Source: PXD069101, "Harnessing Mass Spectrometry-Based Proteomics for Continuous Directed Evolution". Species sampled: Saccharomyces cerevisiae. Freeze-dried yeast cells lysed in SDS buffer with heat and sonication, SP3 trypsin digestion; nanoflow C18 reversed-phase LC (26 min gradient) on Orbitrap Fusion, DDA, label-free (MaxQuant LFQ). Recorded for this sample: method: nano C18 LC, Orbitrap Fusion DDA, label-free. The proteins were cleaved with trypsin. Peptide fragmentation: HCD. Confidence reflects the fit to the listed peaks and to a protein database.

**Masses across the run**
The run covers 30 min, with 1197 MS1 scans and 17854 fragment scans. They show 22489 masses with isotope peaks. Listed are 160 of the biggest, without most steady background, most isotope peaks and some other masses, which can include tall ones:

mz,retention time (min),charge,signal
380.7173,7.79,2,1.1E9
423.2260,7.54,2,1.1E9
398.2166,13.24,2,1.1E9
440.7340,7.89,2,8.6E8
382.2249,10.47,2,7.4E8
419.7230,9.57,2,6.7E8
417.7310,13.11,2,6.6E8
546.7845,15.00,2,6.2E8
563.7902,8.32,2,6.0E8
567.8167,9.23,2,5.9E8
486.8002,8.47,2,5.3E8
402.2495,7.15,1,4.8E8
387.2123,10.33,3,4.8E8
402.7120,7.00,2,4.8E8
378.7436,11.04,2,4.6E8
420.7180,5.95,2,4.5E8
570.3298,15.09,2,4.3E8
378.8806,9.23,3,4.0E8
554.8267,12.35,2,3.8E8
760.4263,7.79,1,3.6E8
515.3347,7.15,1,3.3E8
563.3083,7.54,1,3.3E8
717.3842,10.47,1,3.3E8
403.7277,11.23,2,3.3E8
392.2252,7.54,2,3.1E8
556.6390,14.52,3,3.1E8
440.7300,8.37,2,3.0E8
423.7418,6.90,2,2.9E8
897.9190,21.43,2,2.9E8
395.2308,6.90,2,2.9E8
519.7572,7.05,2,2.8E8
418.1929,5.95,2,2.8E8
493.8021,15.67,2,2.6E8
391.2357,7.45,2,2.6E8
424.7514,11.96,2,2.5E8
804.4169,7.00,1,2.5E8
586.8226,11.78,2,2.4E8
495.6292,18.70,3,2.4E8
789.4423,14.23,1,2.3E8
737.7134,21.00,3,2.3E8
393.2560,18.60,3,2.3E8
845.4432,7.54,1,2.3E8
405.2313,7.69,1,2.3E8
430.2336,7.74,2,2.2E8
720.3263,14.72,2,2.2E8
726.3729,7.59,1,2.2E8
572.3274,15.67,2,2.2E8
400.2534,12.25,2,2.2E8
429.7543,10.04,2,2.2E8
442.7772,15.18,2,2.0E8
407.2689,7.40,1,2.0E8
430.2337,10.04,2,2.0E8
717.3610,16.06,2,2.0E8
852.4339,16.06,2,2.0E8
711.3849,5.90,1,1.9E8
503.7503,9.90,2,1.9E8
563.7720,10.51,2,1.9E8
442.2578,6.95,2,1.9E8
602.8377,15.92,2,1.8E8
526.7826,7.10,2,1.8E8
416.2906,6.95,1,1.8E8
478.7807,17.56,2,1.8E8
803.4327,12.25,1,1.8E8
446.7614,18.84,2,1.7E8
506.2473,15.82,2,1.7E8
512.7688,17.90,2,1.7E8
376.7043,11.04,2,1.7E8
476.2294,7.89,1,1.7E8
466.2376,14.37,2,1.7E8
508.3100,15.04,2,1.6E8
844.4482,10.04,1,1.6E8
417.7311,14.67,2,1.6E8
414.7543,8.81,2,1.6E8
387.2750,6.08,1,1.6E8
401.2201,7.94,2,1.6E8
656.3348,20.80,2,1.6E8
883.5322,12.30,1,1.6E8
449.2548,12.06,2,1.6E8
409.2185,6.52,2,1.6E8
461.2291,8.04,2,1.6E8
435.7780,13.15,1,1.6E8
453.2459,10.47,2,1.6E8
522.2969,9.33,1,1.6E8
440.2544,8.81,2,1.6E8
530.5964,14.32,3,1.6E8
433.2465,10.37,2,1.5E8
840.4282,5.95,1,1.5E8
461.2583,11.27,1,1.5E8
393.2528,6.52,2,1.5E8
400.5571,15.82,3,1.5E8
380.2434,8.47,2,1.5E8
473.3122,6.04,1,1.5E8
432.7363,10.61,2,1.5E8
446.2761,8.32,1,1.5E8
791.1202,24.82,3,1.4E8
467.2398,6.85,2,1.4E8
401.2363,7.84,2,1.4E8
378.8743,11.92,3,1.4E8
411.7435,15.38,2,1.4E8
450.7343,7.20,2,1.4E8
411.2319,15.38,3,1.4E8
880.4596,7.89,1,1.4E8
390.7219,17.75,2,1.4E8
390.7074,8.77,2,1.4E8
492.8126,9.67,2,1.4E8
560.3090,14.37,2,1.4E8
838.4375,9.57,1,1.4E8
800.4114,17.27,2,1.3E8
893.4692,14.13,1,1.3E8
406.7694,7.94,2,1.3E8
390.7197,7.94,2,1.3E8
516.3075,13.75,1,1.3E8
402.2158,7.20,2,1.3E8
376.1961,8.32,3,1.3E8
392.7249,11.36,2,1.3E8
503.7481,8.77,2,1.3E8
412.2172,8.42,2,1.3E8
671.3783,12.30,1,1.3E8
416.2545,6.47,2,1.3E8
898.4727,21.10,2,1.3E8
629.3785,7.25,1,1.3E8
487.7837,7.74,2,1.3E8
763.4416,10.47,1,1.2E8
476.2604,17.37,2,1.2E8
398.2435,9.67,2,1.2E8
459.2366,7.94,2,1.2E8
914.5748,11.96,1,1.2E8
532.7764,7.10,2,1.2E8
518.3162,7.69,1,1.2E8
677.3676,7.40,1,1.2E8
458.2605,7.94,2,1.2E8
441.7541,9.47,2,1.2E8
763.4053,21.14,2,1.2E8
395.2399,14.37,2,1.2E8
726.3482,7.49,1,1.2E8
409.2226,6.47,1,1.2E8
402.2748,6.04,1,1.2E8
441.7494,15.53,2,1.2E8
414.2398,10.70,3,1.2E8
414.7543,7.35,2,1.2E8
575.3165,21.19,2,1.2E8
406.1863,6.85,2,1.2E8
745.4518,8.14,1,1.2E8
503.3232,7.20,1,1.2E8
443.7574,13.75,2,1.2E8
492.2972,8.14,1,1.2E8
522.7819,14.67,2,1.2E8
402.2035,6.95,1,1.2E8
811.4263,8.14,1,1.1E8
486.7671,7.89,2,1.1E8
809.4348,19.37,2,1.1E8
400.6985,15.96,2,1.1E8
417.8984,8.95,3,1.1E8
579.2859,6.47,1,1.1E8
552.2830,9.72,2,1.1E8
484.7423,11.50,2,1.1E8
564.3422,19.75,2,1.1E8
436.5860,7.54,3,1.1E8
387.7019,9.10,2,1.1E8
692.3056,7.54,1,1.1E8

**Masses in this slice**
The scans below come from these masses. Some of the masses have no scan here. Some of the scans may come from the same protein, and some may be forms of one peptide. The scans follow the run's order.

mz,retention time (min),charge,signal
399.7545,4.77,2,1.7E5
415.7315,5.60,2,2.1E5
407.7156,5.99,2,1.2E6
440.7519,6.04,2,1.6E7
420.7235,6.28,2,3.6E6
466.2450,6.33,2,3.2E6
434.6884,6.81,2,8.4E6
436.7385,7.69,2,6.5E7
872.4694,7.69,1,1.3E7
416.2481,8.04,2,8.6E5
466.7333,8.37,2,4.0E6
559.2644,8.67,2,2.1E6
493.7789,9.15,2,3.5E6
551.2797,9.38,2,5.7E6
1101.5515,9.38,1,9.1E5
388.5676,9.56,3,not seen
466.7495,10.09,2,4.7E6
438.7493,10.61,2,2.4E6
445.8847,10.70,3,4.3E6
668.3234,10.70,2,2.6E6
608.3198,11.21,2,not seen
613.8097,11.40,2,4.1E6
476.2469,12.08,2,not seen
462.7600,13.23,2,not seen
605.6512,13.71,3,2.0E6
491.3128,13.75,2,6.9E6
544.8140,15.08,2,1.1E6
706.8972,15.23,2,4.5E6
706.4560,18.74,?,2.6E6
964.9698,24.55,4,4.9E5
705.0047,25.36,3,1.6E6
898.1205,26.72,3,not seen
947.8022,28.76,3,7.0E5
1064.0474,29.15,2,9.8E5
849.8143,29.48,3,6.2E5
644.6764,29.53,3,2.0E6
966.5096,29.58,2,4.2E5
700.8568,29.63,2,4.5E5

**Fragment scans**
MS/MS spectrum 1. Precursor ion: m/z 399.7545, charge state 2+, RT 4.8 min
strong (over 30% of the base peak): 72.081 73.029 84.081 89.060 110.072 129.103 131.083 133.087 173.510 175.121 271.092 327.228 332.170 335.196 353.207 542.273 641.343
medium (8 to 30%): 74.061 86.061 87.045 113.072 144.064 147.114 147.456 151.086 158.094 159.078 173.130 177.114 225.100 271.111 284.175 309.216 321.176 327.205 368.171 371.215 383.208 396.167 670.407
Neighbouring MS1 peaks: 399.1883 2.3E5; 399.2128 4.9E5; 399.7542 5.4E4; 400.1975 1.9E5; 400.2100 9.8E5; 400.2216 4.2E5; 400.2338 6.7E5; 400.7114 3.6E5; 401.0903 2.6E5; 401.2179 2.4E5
Possible identities: {"KAARPQK": 0.80, "another sequence or form": 0.20}
Labelled peaks: {"147.114": "y1 +K", "670.407": "y6", "129.103": "y1-H2O", "84.081": "immonium K-NH3"}

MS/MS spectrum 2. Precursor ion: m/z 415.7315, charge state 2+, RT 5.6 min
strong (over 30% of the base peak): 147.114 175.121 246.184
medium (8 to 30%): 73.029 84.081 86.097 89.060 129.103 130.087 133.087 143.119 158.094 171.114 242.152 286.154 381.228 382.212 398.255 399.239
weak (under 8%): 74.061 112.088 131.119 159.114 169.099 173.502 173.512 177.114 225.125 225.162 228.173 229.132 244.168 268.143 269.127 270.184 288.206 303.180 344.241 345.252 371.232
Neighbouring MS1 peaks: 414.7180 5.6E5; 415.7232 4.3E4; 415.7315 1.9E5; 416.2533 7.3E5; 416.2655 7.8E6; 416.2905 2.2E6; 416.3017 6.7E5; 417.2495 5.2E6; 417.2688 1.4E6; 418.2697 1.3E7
Possible identities: {"TNQRPSK": 0.60, "another sequence or form": 0.40}
Labelled peaks: {"147.114": "y1 +K", "129.103": "y1-H2O", "130.087": "y1-NH3", "74.061": "a1", "84.081": "immonium K-NH3", "112.088": "immonium R-NH3"}

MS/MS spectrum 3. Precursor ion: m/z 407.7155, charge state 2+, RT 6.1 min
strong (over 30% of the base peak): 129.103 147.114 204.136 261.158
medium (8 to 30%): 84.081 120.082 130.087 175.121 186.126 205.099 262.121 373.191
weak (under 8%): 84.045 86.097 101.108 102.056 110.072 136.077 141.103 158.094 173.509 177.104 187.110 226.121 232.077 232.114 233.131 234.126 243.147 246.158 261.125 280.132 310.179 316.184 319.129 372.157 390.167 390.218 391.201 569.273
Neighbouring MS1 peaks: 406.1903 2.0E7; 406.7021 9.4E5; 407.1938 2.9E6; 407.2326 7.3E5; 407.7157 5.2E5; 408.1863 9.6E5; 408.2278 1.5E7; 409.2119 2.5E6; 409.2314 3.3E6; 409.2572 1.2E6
Possible identities: {"RAPEDAR": 0.90}
Labelled peaks: {"175.121": "y1 +R", "246.158": "y2 +A", "569.273": "b5", "158.094": "y1-NH3", "84.045": "immonium E-H2O", "102.056": "immonium E"}

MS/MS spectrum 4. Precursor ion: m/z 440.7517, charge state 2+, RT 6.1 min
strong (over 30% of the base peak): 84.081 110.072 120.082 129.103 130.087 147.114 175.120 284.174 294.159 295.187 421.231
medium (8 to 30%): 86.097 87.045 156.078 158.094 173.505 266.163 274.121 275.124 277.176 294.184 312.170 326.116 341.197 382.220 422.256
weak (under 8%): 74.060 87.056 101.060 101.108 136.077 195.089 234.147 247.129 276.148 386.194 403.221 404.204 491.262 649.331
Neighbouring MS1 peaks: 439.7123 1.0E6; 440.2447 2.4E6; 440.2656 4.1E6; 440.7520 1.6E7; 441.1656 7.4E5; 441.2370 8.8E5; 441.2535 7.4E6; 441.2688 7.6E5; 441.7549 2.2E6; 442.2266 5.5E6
Possible identities: unassigned

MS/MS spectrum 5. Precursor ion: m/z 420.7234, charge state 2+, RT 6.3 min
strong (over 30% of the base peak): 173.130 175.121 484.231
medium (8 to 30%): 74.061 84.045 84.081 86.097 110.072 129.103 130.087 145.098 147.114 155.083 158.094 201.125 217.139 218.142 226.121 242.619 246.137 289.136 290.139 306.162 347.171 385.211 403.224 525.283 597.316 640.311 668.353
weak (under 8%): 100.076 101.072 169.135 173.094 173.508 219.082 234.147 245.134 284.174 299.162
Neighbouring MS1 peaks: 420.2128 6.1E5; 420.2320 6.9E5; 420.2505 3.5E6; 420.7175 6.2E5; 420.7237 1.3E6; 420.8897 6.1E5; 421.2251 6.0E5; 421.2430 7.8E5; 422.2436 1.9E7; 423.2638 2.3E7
Possible identities: {"ATAIHGDR": 0.99}
Labelled peaks: {"175.121": "y1 +R", "347.171": "y3 +GD", "484.231": "y4 +H", "242.619": "y4++", "597.316": "y5 +I", "299.162": "y5++", "668.353": "y6 +A", "173.094": "b2 +AT", "158.094": "y1-NH3", "155.083": "b2-H2O", "226.121": "b3-H2O", "145.098": "a2", "74.061": "immonium T", "86.097": "immonium L/I", "110.072": "immonium H"}

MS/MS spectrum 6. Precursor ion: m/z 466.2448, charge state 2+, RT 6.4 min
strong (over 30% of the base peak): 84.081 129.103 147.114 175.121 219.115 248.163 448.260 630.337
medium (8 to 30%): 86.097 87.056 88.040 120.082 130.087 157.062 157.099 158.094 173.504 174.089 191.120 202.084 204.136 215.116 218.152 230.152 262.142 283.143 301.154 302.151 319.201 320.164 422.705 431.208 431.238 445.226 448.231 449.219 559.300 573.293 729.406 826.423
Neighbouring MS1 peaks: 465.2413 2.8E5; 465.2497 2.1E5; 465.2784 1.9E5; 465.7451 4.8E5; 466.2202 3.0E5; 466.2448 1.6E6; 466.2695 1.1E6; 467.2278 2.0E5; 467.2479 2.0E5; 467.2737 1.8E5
Possible identities: {"TKEPVDDK": 0.80, "NSVAQQQR at M+1": 0.05, "another sequence or form": 0.15}
The evidence is split between these peptides.
Labelled peaks, assuming the first: {"147.114": "y1 +K", "262.142": "y2 +D", "573.293": "y5 +PVD", "230.152": "b2 +TK", "129.103": "y1-H2O", "130.087": "y1-NH3", "84.081": "immonium K-NH3", "88.040": "immonium D"}

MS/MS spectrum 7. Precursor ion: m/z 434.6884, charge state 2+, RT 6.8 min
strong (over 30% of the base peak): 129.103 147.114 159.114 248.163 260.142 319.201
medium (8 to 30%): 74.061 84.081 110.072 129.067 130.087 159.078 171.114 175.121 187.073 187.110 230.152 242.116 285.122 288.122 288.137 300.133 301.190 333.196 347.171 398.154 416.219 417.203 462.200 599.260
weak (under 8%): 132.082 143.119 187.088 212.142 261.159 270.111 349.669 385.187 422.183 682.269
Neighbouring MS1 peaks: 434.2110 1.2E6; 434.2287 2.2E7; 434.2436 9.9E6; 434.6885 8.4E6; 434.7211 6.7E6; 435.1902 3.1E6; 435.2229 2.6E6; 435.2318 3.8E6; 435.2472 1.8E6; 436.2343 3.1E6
Possible identities: unidentified

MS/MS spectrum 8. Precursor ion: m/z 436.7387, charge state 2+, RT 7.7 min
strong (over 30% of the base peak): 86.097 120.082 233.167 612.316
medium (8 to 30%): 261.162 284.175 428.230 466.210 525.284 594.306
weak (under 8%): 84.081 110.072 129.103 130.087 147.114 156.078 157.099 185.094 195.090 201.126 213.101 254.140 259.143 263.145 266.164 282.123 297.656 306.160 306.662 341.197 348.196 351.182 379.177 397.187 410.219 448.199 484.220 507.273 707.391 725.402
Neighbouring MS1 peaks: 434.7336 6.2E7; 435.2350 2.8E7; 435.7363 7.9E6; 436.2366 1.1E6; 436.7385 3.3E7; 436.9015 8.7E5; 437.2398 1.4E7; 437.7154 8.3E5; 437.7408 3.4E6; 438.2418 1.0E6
Possible identities: {"FLSPSGHK": 0.99}
Labelled peaks: {"147.114": "y1 +K", "284.175": "y2 +H", "341.197": "y3 +G", "428.230": "y4 +S", "525.284": "y5 +P", "263.145": "y5++", "612.316": "y6 +S", "306.662": "y6++", "725.402": "y7 +L", "261.162": "b2 +FL", "348.196": "b3 +S", "129.103": "y1-H2O", "130.087": "y1-NH3", "266.164": "y2-H2O", "410.219": "y4-H2O", "507.273": "y5-H2O", "254.140": "y5-H2O++", "594.306": "y6-H2O", "297.656": "y6-H2O++", "707.391": "y7-H2O", "233.167": "a2", "157.099": "SP-CO internal", "185.094": "SP internal", "195.090": "GH internal", "201.126": "LS internal", "282.123": "SGH internal", "379.177": "PSGH internal", "84.081": "immonium K-NH3", "86.097": "immonium L/I", "110.072": "immonium H", "120.082": "immonium F"}

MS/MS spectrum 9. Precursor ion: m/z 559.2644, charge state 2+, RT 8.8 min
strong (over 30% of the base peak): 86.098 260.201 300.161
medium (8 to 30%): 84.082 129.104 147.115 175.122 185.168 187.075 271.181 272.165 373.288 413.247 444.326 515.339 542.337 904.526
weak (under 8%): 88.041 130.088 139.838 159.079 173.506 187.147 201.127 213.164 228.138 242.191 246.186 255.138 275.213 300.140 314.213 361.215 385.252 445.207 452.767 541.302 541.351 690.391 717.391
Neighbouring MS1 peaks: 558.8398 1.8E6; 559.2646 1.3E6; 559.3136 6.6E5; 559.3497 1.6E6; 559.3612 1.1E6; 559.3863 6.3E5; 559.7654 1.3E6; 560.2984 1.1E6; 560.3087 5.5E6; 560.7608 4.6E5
Possible identities: {"DGNNGGEIDVK": 0.90}
Labelled peaks: {"147.115": "y1 +K", "246.186": "y2 +V", "717.391": "y7", "130.088": "y1-NH3", "88.041": "a1", "84.082": "immonium K-NH3", "86.098": "immonium L/I"}

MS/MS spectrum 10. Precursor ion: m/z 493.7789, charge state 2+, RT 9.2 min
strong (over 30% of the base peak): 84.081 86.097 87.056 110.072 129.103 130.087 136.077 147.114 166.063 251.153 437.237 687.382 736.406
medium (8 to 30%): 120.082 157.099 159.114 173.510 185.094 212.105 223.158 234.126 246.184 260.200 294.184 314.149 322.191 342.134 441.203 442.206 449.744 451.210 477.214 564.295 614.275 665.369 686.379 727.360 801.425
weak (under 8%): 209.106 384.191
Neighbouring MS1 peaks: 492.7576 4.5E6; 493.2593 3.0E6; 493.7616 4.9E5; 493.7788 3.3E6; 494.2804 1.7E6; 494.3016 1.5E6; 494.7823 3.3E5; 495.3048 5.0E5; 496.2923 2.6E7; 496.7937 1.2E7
Possible identities: {"IHAQNYLK": 0.99}
Labelled peaks: {"147.114": "y1 +K", "260.200": "y2 +L", "665.369": "y5 +QNY", "736.406": "y6 +A", "437.237": "y7++ +H", "251.153": "b2 +IH", "322.191": "b3 +A", "564.295": "b5 +QN", "727.360": "b6 +Y", "129.103": "y1-H2O", "130.087": "y1-NH3", "223.158": "a2", "209.106": "HA internal", "314.149": "AQN internal", "451.210": "HAQN internal", "477.214": "AQNY internal", "84.081": "immonium K-NH3", "86.097": "immonium L/I", "87.056": "immonium N", "110.072": "immonium H", "136.077": "immonium Y"}

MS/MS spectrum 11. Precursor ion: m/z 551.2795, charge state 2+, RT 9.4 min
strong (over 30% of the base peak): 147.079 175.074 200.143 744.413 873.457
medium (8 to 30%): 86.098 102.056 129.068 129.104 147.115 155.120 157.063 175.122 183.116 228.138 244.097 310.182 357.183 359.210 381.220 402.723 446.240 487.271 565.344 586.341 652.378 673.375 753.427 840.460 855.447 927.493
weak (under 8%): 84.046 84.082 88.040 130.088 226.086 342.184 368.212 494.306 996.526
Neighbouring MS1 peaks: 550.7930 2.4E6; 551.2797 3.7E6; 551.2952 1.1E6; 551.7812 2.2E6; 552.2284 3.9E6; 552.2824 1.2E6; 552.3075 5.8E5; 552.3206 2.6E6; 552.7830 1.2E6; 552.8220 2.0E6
Possible identities: {"SSSSTSALAYK": 0.99}
Labelled peaks: {"147.115": "y1 +K", "310.182": "y2 +Y", "381.220": "y3 +A", "494.306": "y4 +L", "565.344": "y5 +A", "652.378": "y6 +S", "753.427": "y7 +T", "840.460": "y8 +S", "927.493": "y9 +S", "175.074": "b2 +SS", "129.104": "y1-H2O", "130.088": "y1-NH3", "368.212": "y7-H2O++", "996.526": "y10-H2O", "157.063": "b2-H2O", "244.097": "b3-H2O", "147.079": "a2", "84.082": "immonium K-NH3", "86.098": "immonium L/I"}

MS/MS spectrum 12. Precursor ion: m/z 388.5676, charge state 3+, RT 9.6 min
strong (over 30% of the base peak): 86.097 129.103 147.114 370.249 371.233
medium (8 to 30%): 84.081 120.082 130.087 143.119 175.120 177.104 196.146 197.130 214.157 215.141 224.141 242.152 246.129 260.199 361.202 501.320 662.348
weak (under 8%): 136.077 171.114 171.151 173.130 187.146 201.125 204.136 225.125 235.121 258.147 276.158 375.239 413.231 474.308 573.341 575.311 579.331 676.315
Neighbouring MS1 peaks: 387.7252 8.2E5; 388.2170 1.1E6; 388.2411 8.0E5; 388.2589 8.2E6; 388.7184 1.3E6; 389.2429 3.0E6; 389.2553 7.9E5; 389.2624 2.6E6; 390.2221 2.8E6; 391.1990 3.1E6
Possible identities: {"KLQDKQIYK": 0.80, "another sequence or form": 0.20}
Labelled peaks: {"147.114": "y1 +K", "276.158": "y4++ +QIY", "370.249": "b3 +KLQ", "129.103": "y1-H2O", "130.087": "y1-NH3", "84.081": "immonium K-NH3", "86.097": "immonium L/I", "136.077": "immonium Y"}

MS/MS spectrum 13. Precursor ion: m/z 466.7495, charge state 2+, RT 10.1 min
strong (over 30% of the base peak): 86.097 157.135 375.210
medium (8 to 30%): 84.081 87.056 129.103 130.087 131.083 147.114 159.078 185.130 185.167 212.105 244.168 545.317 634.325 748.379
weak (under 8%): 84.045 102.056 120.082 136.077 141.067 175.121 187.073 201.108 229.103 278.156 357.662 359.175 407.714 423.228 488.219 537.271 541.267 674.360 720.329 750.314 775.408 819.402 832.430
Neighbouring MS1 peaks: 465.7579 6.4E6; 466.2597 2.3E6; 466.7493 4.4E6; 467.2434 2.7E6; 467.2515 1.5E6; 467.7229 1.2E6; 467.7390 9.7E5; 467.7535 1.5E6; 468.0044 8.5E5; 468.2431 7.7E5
Possible identities: {"LANPNFEK": 0.99}
Labelled peaks: {"147.114": "y1 +K", "423.228": "y3 +FE", "537.271": "y4 +N", "634.325": "y5 +P", "819.402": "y7 +AN", "185.130": "b2 +LA", "129.103": "y1-H2O", "130.087": "y1-NH3", "157.135": "a2", "212.105": "NP internal", "359.175": "PNF internal", "488.219": "PNFE internal", "84.045": "immonium E-H2O", "84.081": "immonium K-NH3", "86.097": "immonium L/I", "87.056": "immonium N", "102.056": "immonium E", "120.082": "immonium F"}
Probably co-isolated: TGTEGIPMK [z=2] - b2 159.078, y2 278.156, y3 375.210, y5 545.317, y6 674.360, y7 775.408, y8 832.430

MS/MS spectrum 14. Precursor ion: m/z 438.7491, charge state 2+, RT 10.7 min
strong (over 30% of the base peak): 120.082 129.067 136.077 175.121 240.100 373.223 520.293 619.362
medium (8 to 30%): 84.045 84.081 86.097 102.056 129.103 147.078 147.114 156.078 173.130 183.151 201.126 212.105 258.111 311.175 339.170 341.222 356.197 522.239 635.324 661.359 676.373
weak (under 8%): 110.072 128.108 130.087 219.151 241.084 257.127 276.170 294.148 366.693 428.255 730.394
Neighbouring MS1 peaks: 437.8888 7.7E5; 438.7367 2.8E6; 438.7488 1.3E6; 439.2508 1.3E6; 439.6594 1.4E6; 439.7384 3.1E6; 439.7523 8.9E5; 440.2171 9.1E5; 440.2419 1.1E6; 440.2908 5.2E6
Possible identities: {"VTFTSPPK": 0.98}
Labelled peaks: {"147.114": "y1 +K", "341.222": "y3 +PP", "428.255": "y4 +S", "676.373": "y6 +FT", "201.126": "b2 +VT", "129.103": "y1-H2O", "130.087": "y1-NH3", "173.130": "a2", "84.081": "immonium K-NH3", "120.082": "immonium F"}

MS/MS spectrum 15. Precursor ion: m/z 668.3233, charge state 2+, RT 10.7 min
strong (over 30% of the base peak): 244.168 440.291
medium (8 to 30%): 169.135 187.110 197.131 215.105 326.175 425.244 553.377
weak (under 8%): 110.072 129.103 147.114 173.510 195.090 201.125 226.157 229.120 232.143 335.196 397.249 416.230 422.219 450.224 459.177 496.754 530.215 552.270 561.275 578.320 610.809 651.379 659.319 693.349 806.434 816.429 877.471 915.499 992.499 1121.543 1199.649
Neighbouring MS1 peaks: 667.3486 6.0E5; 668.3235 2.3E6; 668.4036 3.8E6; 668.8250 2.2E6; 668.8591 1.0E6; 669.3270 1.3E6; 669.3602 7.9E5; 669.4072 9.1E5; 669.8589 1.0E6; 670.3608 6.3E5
Possible identities: {"DVEDALDKDSTK": 0.99}
Labelled peaks: {"147.114": "y1 +K", "335.196": "y3 +ST", "450.224": "y4 +D", "578.320": "y5 +K", "693.349": "y6 +D", "806.434": "y7 +L", "877.471": "y8 +A", "992.499": "y9 +D", "496.754": "y9++", "1121.543": "y10 +E", "561.275": "y10++", "610.809": "y11++ +V", "215.105": "b2 +DV", "459.177": "b4 +ED", "530.215": "b5 +A", "129.103": "y1-H2O", "552.270": "y10-H2O++", "187.110": "a2", "659.319": "precursor-H2O++"}

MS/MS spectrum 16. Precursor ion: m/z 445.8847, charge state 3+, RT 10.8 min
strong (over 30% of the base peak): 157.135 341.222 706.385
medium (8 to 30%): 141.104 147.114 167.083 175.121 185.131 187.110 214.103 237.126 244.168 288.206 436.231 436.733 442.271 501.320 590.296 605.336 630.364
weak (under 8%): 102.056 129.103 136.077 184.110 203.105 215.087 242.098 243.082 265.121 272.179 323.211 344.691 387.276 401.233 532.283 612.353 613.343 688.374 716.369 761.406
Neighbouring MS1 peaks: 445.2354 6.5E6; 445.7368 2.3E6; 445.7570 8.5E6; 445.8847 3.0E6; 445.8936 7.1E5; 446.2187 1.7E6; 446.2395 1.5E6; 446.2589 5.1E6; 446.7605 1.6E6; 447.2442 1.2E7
Possible identities: {"DVEDALDKDSTK": 0.40, "another sequence or form": 0.60}
Labelled peaks: {"147.114": "y1 +K", "129.103": "y1-H2O", "187.110": "a2", "102.056": "immonium E"}

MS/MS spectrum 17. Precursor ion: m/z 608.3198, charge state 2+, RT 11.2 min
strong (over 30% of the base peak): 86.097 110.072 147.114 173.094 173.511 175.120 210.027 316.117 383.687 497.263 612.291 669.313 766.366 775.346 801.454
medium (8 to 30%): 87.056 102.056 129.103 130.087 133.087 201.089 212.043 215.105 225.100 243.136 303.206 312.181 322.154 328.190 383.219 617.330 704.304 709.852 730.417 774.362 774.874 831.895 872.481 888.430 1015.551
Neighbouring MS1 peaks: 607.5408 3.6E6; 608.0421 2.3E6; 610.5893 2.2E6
Possible identities: {"AEDVALNEQVK": 0.99}
Labelled peaks: {"147.114": "y1 +K", "617.330": "y5", "730.417": "y6 +L", "801.454": "y7 +A", "1015.551": "y9 +DV", "201.089": "b2 +AE", "316.117": "b3 +D", "129.103": "y1-H2O", "130.087": "y1-NH3", "173.094": "a2", "86.097": "immonium L/I", "87.056": "immonium N", "102.056": "immonium E"}
Probably co-isolated: PSHFDTVQLHAGQENPGDNAHR [z=4] - y1 175.120, y2 312.181, b3 322.154, y3 383.219, y4 497.263, y5 612.291, y6 669.313, y7 766.366

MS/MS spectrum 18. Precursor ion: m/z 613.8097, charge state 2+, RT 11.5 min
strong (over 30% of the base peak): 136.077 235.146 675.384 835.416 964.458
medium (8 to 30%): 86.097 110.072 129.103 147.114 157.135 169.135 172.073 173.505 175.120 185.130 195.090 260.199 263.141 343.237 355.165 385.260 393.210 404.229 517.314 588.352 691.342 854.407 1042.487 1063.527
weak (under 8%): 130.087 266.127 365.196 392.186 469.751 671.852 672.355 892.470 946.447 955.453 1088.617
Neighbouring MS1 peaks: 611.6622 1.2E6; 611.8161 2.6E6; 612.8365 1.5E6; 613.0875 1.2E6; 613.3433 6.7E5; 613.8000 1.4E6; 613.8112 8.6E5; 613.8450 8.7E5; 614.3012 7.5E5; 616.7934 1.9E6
Possible identities: {"LASTYSIDNSR": 0.99}
Labelled peaks: {"175.120": "y1 +R", "691.342": "y6", "854.407": "y7 +Y", "955.453": "y8 +T", "1042.487": "y9 +S", "185.130": "b2 +LA", "157.135": "a2", "86.097": "immonium L/I", "136.077": "immonium Y"}

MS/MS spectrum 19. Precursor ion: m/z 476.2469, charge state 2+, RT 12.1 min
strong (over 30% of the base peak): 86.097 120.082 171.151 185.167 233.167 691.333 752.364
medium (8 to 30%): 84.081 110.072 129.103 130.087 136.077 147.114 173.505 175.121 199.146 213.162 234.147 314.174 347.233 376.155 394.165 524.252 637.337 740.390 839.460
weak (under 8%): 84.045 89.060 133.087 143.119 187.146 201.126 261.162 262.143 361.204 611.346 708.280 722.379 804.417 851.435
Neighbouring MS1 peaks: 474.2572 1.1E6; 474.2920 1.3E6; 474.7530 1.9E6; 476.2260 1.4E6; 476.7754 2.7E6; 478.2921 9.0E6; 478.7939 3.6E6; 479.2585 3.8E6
Possible identities: {"FLGADSVDK": 0.99}
Labelled peaks: {"147.114": "y1 +K", "262.143": "y2 +D", "691.333": "y7", "804.417": "y8 +L", "261.162": "b2 +FL", "129.103": "y1-H2O", "130.087": "y1-NH3", "233.167": "a2", "84.081": "immonium K-NH3", "86.097": "immonium L/I", "120.082": "immonium F"}
Probably co-isolated: LVETYISK [z=2] - b2 213.162, y2 234.147, y3 347.233, y5 611.346, y6 740.390, y7 839.460

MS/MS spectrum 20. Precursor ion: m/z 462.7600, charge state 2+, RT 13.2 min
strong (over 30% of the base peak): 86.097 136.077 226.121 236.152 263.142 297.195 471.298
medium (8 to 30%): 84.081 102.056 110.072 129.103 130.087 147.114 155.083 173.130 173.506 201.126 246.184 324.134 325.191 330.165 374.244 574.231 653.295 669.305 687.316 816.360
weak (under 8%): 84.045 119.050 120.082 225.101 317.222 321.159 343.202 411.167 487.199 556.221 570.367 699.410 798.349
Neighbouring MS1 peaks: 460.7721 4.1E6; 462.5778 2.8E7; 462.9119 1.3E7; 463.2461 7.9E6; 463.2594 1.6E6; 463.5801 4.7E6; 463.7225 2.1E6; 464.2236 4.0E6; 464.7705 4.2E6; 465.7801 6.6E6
Possible identities: {"VTESTLFK": 0.90}
Labelled peaks: {"147.114": "y1 +K", "201.126": "b2 +VT", "330.165": "b3 +E", "129.103": "y1-H2O", "130.087": "y1-NH3", "173.130": "a2", "84.045": "immonium E-H2O", "84.081": "immonium K-NH3", "86.097": "immonium L/I", "102.056": "immonium E", "120.082": "immonium F"}

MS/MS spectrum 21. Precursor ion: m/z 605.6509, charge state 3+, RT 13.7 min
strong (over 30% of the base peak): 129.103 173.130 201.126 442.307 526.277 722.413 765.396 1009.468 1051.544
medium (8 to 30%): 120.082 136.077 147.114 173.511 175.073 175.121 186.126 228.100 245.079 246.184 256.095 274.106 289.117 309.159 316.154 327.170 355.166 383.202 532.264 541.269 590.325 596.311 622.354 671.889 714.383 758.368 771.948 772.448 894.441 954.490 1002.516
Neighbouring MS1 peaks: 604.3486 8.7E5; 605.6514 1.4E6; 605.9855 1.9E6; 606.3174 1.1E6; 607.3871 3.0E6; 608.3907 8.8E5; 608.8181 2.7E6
Possible identities: {"SSNVTFKPPVTHDMVR": 0.99}
Labelled peaks: {"175.121": "y1 +R", "758.368": "y6", "954.490": "y8 +PV", "1051.544": "y9 +P", "526.277": "y9++", "590.325": "y10++ +K", "714.383": "y12++ +TF", "175.073": "b2 +SS", "289.117": "b3 +N", "120.082": "immonium F"}

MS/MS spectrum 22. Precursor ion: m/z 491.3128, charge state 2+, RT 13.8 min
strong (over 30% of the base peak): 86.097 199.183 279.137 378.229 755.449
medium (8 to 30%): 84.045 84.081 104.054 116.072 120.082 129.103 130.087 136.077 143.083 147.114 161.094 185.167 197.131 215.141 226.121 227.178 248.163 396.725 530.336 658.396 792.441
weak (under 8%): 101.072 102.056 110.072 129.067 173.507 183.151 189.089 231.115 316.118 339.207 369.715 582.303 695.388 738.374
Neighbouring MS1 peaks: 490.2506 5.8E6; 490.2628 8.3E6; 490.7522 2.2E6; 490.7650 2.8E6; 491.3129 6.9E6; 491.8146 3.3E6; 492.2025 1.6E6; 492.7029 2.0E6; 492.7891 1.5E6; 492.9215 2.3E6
Possible identities: {"QPLIKPASK": 0.95}
Labelled peaks: {"147.114": "y1 +K", "530.336": "y5", "226.121": "b2 +QP", "339.207": "b3 +L", "129.103": "y1-H2O", "130.087": "y1-NH3", "101.072": "a1", "84.045": "immonium Q-NH3", "84.081": "immonium K-NH3", "86.097": "immonium L/I"}

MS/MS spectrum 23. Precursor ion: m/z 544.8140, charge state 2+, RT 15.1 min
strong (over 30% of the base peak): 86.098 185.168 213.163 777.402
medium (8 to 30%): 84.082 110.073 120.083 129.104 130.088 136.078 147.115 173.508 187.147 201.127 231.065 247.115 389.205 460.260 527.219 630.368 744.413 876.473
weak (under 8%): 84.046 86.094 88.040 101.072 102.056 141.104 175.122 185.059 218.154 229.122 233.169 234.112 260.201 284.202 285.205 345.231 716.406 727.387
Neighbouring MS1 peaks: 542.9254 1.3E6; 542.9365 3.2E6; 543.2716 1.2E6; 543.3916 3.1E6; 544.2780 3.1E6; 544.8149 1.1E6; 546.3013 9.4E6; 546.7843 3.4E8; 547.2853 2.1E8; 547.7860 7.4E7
Possible identities: {"IVVPFNQGSK": 0.65, "another sequence or form": 0.35}
Labelled peaks: {"147.115": "y1 +K", "777.402": "y7", "389.205": "y7++", "876.473": "y8 +V", "213.163": "b2 +IV", "129.104": "y1-H2O", "130.088": "y1-NH3", "185.168": "a2", "84.046": "immonium Q-NH3", "84.082": "immonium K-NH3", "86.098": "immonium L/I", "101.072": "immonium Q", "120.083": "immonium F"}

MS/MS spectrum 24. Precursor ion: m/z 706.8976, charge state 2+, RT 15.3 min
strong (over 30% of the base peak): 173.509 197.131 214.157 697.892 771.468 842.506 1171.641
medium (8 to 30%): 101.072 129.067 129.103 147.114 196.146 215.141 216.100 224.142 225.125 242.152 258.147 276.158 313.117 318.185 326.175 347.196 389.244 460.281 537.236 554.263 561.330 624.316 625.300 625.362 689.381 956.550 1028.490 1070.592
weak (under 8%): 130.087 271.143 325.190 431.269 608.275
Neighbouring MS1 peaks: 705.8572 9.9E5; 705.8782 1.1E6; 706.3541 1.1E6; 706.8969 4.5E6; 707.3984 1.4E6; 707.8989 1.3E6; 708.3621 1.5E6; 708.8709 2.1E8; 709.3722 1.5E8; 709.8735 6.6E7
Possible identities: {"QITNNAPLTLAEK": 0.99}
Labelled peaks: {"147.114": "y1 +K", "276.158": "y2 +E", "347.196": "y3 +A", "460.281": "y4 +L", "561.330": "y5 +T", "771.468": "y7 +PL", "842.506": "y8 +A", "956.550": "y9 +N", "1070.592": "y10 +N", "1171.641": "y11 +T", "242.152": "b2 +QI", "129.103": "y1-H2O", "130.087": "y1-NH3", "258.147": "y2-H2O", "224.142": "b2-H2O", "225.125": "b2-NH3", "325.190": "b3-H2O", "326.175": "b3-NH3", "554.263": "b5-NH3", "624.316": "b6-H2O", "625.300": "b6-NH3", "101.072": "a1", "214.157": "a2", "697.892": "precursor-H2O++", "197.131": "IT-H2O internal", "215.141": "IT internal", "216.100": "TN internal", "625.362": "PLTLAE internal"}

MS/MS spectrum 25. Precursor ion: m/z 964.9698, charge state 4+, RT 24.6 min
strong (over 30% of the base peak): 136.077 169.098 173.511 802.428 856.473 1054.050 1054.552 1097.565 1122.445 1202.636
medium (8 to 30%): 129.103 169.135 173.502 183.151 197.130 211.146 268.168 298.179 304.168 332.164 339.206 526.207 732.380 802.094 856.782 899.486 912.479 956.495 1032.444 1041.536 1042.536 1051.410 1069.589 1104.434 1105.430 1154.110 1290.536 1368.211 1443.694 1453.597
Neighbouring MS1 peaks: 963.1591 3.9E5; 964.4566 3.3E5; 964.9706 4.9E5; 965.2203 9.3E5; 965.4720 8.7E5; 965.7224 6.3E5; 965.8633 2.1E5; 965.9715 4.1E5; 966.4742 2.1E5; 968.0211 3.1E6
Possible identities: {"DGSDTC[Carbamidomethyl]TSNLAPAYPISPVDNFNTHINVPHQFISK": 0.90}
Labelled peaks: {"856.473": "y7", "1069.589": "y9 +NV", "1054.050": "y18++", "1097.565": "y19++ +S", "1154.110": "y20++ +I", "1202.636": "y21++ +P", "802.094": "y21+++", "1368.211": "y24++ +PAY", "912.479": "y24+++", "1051.410": "b10", "1122.445": "b11 +A", "1290.536": "b13 +PA", "1453.597": "b14 +Y", "129.103": "y1-H2O", "1104.434": "b11-H2O", "1105.430": "b11-NH3", "169.098": "AP internal", "169.135": "PV-CO internal", "183.151": "PI-CO internal", "197.130": "PV internal", "211.146": "PI internal", "298.179": "PIS internal", "332.164": "PAY internal", "136.077": "immonium Y", "802.428": "y21+++ isotope", "1054.552": "y18++ isotope"}

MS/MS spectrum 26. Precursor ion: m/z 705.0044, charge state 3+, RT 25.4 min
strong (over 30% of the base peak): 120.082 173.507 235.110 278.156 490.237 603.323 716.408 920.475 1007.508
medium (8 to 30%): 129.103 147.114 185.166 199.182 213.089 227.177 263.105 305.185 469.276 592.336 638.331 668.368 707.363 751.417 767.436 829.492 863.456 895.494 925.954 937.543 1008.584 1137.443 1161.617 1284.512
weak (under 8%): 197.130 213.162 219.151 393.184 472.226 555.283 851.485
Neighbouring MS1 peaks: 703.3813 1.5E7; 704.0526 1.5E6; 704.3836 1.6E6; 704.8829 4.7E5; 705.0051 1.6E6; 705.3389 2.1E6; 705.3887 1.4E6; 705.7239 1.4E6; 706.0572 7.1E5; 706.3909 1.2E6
Possible identities: {"DFSEENKDDGFLILPDMK": 0.99}
Labelled peaks: {"147.114": "y1 +K", "278.156": "y2 +M", "393.184": "y3 +D", "490.237": "y4 +P", "603.323": "y5 +L", "716.408": "y6 +I", "829.492": "y7 +L", "925.954": "y16++", "263.105": "b2 +DF", "1137.443": "b10", "1284.512": "b11 +F", "129.103": "y1-H2O", "472.226": "y4-H2O", "235.110": "a2", "199.182": "LI-CO internal", "213.089": "PD internal", "227.177": "LI internal", "120.082": "immonium F"}

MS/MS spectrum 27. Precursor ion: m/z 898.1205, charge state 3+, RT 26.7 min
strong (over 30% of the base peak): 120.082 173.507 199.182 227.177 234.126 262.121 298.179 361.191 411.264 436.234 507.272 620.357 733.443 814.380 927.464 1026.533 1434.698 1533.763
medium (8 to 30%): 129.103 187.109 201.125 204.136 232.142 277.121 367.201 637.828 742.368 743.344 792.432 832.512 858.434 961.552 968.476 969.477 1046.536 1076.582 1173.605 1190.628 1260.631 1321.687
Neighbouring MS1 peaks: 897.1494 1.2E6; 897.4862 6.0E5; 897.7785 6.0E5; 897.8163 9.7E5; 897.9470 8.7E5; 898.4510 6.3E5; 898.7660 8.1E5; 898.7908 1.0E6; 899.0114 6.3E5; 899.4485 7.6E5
Possible identities: {"IIIPHDADGNIDASSFVIANDFYGK": 0.90}
Labelled peaks: {"204.136": "y2 +GK", "367.201": "y3 +Y", "743.344": "y6 +NDF", "814.380": "y7 +A", "927.464": "y8 +I", "1026.533": "y9 +V", "1173.605": "y10 +F", "1260.631": "y11 +S", "227.177": "b2 +II", "1046.536": "b10", "637.828": "b12++ +ID", "129.103": "y1-H2O", "187.109": "y2-NH3", "199.182": "a2", "120.082": "immonium F"}

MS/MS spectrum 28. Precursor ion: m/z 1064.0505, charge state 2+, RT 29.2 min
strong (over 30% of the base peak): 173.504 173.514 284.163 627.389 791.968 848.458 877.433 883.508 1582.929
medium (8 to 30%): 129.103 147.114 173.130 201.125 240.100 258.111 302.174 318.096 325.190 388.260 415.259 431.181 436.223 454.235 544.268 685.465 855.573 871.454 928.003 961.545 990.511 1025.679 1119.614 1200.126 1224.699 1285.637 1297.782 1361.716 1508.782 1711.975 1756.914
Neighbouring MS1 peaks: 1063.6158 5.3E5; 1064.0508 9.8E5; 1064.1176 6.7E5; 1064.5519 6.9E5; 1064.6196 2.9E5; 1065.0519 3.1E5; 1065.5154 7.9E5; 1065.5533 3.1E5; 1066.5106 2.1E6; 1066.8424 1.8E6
Possible identities: {"EQITFFNQGTLPAFDLTGK": 0.90}
Labelled peaks: {"147.114": "y1 +K", "848.458": "y8", "961.545": "y9 +L", "1119.614": "y11 +GT", "1361.716": "y13 +NQ", "1508.782": "y14 +F", "1756.914": "y16 +TF", "258.111": "b2 +EQ", "129.103": "y1-H2O", "240.100": "b2-H2O", "454.235": "b4-H2O"}

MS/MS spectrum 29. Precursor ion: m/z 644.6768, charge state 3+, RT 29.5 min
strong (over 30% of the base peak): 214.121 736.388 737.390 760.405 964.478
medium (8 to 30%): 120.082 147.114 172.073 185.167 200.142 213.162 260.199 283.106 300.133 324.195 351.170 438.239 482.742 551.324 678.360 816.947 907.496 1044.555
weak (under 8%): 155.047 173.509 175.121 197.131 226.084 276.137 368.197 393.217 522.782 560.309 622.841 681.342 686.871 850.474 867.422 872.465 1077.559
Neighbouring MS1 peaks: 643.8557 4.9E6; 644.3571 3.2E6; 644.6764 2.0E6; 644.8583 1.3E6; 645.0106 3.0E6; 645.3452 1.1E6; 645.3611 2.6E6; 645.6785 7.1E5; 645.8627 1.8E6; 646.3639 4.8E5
Possible identities: {"GNQIFQSLHSFLANDLK": 0.99}
Labelled peaks: {"147.114": "y1 +K", "260.199": "y2 +L", "560.309": "y5 +AND", "907.496": "y8 +SFL", "1044.555": "y9 +H", "522.782": "y9++", "622.841": "y11++ +SL", "686.871": "y12++ +Q", "760.405": "y13++ +F", "816.947": "y14++ +I", "172.073": "b2 +GN", "300.133": "b3 +Q", "678.360": "y12-NH3++", "872.465": "y15-NH3++", "155.047": "b2-NH3", "283.106": "b3-NH3", "120.082": "immonium F"}

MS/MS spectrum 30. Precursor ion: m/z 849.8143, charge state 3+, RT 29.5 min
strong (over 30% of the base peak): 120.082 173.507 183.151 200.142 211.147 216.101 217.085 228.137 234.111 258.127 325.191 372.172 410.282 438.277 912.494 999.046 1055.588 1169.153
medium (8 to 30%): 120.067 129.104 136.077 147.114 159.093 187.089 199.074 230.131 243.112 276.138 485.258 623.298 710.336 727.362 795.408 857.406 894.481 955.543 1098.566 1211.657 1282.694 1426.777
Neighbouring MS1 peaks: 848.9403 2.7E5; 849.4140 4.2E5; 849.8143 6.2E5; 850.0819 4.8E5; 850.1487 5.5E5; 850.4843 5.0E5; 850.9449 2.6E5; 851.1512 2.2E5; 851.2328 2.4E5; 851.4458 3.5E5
Possible identities: {"PLNIIGTALLDGTDKIPYYQTIK": 0.90}
Labelled peaks: {"147.114": "y1 +K", "912.494": "y7", "1426.777": "y12", "999.046": "y18++", "1055.588": "y19++ +I", "1169.153": "y21++ +NI", "211.147": "b2 +PL", "325.191": "b3 +N", "438.277": "b4 +I", "129.104": "y1-H2O", "894.481": "y7-H2O", "183.151": "a2", "410.282": "a4", "136.077": "immonium Y"}

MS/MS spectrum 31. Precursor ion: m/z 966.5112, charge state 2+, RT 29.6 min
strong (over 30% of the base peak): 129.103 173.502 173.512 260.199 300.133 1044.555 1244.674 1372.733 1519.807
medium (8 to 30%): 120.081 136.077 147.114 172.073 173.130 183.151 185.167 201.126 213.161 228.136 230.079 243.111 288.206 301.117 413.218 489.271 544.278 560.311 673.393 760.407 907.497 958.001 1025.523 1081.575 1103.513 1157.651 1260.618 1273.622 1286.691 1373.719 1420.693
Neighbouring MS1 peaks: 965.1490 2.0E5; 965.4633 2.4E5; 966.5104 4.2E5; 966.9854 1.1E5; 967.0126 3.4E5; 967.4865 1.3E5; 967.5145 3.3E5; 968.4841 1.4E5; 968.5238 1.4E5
Same neutral mass as scan 29, at another charge and at about the same time. The peaks in common include scan 29's b2, b3, y1, y2, y5, y8, y9 and y13++.
Possible identities: {"GNQIFQSLHSFLANDLK": 0.99}
Labelled peaks: {"147.114": "y1 +K", "260.199": "y2 +L", "489.271": "y4 +ND", "560.311": "y5 +A", "673.393": "y6 +L", "907.497": "y8 +SF", "1044.555": "y9 +H", "1157.651": "y10 +L", "1244.674": "y11 +S", "1372.733": "y12 +Q", "1519.807": "y13 +F", "760.407": "y13++", "172.073": "b2 +GN", "300.133": "b3 +Q", "413.218": "b4 +I", "1025.523": "b9", "129.103": "y1-H2O", "958.001": "precursor-NH3++", "173.130": "SL-CO internal", "201.126": "SL internal", "230.079": "ND internal", "243.111": "NQ internal", "301.117": "AND internal", "120.081": "immonium F"}

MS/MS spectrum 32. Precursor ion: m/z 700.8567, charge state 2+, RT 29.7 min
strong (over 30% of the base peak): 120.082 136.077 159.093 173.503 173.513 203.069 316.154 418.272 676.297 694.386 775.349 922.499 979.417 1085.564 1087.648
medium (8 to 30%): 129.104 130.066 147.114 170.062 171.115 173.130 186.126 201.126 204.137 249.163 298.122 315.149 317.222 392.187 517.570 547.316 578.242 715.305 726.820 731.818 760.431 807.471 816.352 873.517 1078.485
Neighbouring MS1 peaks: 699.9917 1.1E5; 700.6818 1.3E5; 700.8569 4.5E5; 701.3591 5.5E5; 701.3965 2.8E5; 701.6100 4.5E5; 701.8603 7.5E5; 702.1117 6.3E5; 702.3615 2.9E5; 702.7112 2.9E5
Possible identities: {"SDLYDLFETIGK": 0.99}
Labelled peaks: {"147.114": "y1 +K", "204.137": "y2 +G", "317.222": "y3 +I", "418.272": "y4 +T", "547.316": "y5 +E", "694.386": "y6 +F", "807.471": "y7 +L", "922.499": "y8 +D", "1085.564": "y9 +Y", "203.069": "b2 +SD", "316.154": "b3 +L", "129.104": "y1-H2O", "186.126": "y2-H2O", "392.187": "DLY internal", "120.082": "immonium F", "136.077": "immonium Y"}

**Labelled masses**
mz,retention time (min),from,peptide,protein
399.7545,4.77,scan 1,KAARPQK (uncertain),"RPL6A, if the peptide is right"
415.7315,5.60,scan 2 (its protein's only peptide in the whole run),TNQRPSK (uncertain),"IRC22, if the peptide is right (rests on one peptide)"
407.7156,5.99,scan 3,RAPEDAR,STI1
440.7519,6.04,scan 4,unassigned,-
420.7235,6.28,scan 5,ATAIHGDR,DED1 (or a close relative)
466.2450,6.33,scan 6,TKEPVDDK (uncertain),"FAS2, if the peptide is right"
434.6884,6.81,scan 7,unassigned,-
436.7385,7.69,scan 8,FLSPSGHK,RPL32
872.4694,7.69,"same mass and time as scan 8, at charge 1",FLSPSGHK,RPL32
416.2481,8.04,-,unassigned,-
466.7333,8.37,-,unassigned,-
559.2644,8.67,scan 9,DGNNGGEIDVK,ACO2
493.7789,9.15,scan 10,IHAQNYLK,PRE9
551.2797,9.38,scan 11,SSSSTSALAYK,ILV6
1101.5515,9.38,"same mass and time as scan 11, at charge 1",SSSSTSALAYK,ILV6
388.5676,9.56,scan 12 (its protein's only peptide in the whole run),KLQDKQIYK (uncertain),"SBE2, if the peptide is right (rests on one peptide)"
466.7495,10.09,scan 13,LANPNFEK,ERG27
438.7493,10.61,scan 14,VTFTSPPK,RBG2
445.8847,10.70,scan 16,DVEDALDKDSTK (only a guess),"FAS2, if the peptide is right"
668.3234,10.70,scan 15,DVEDALDKDSTK,FAS2
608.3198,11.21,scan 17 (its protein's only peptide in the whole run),AEDVALNEQVK,NAS6 (rests on one peptide)
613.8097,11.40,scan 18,LASTYSIDNSR,SUR7
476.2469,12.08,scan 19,FLGADSVDK,TMT1
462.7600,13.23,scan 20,VTESTLFK,NPY1
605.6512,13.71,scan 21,SSNVTFKPPVTHDMVR,CHO2
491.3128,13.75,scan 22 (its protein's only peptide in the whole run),QPLIKPASK,RTC5 (rests on one peptide)
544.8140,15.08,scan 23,IVVPFNQGSK (uncertain),"FAS2, if the peptide is right"
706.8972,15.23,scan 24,QITNNAPLTLAEK,ACO2
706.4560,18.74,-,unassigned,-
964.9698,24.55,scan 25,DGSDTC[Carbamidomethyl]TSNLAPAYPISPVDNFNTHINVPHQFISK,SUR7
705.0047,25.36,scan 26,DFSEENKDDGFLILPDMK,DCS1
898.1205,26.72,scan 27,IIIPHDADGNIDASSFVIANDFYGK,MNN11
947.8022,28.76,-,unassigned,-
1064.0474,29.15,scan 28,EQITFFNQGTLPAFDLTGK,QRI1
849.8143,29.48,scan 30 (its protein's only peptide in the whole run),PLNIIGTALLDGTDKIPYYQTIK,PBR1 (rests on one peptide)
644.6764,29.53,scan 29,GNQIFQSLHSFLANDLK,YNR021W
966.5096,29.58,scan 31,GNQIFQSLHSFLANDLK,YNR021W
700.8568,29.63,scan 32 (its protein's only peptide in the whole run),SDLYDLFETIGK,HRB1 (rests on one peptide)

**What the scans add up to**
- Scans 9 and 24: 2 peptides of Homocitrate dehydratase, mitochondrial (ACO2, P39533). These scans cover residues 47-59 and 738-748 of its 789 residues.
- Scans 18 and 25: 2 peptides of Protein SUR7 (SUR7, P54003). These scans cover residues 71-105 and 216-226 of its 302 residues.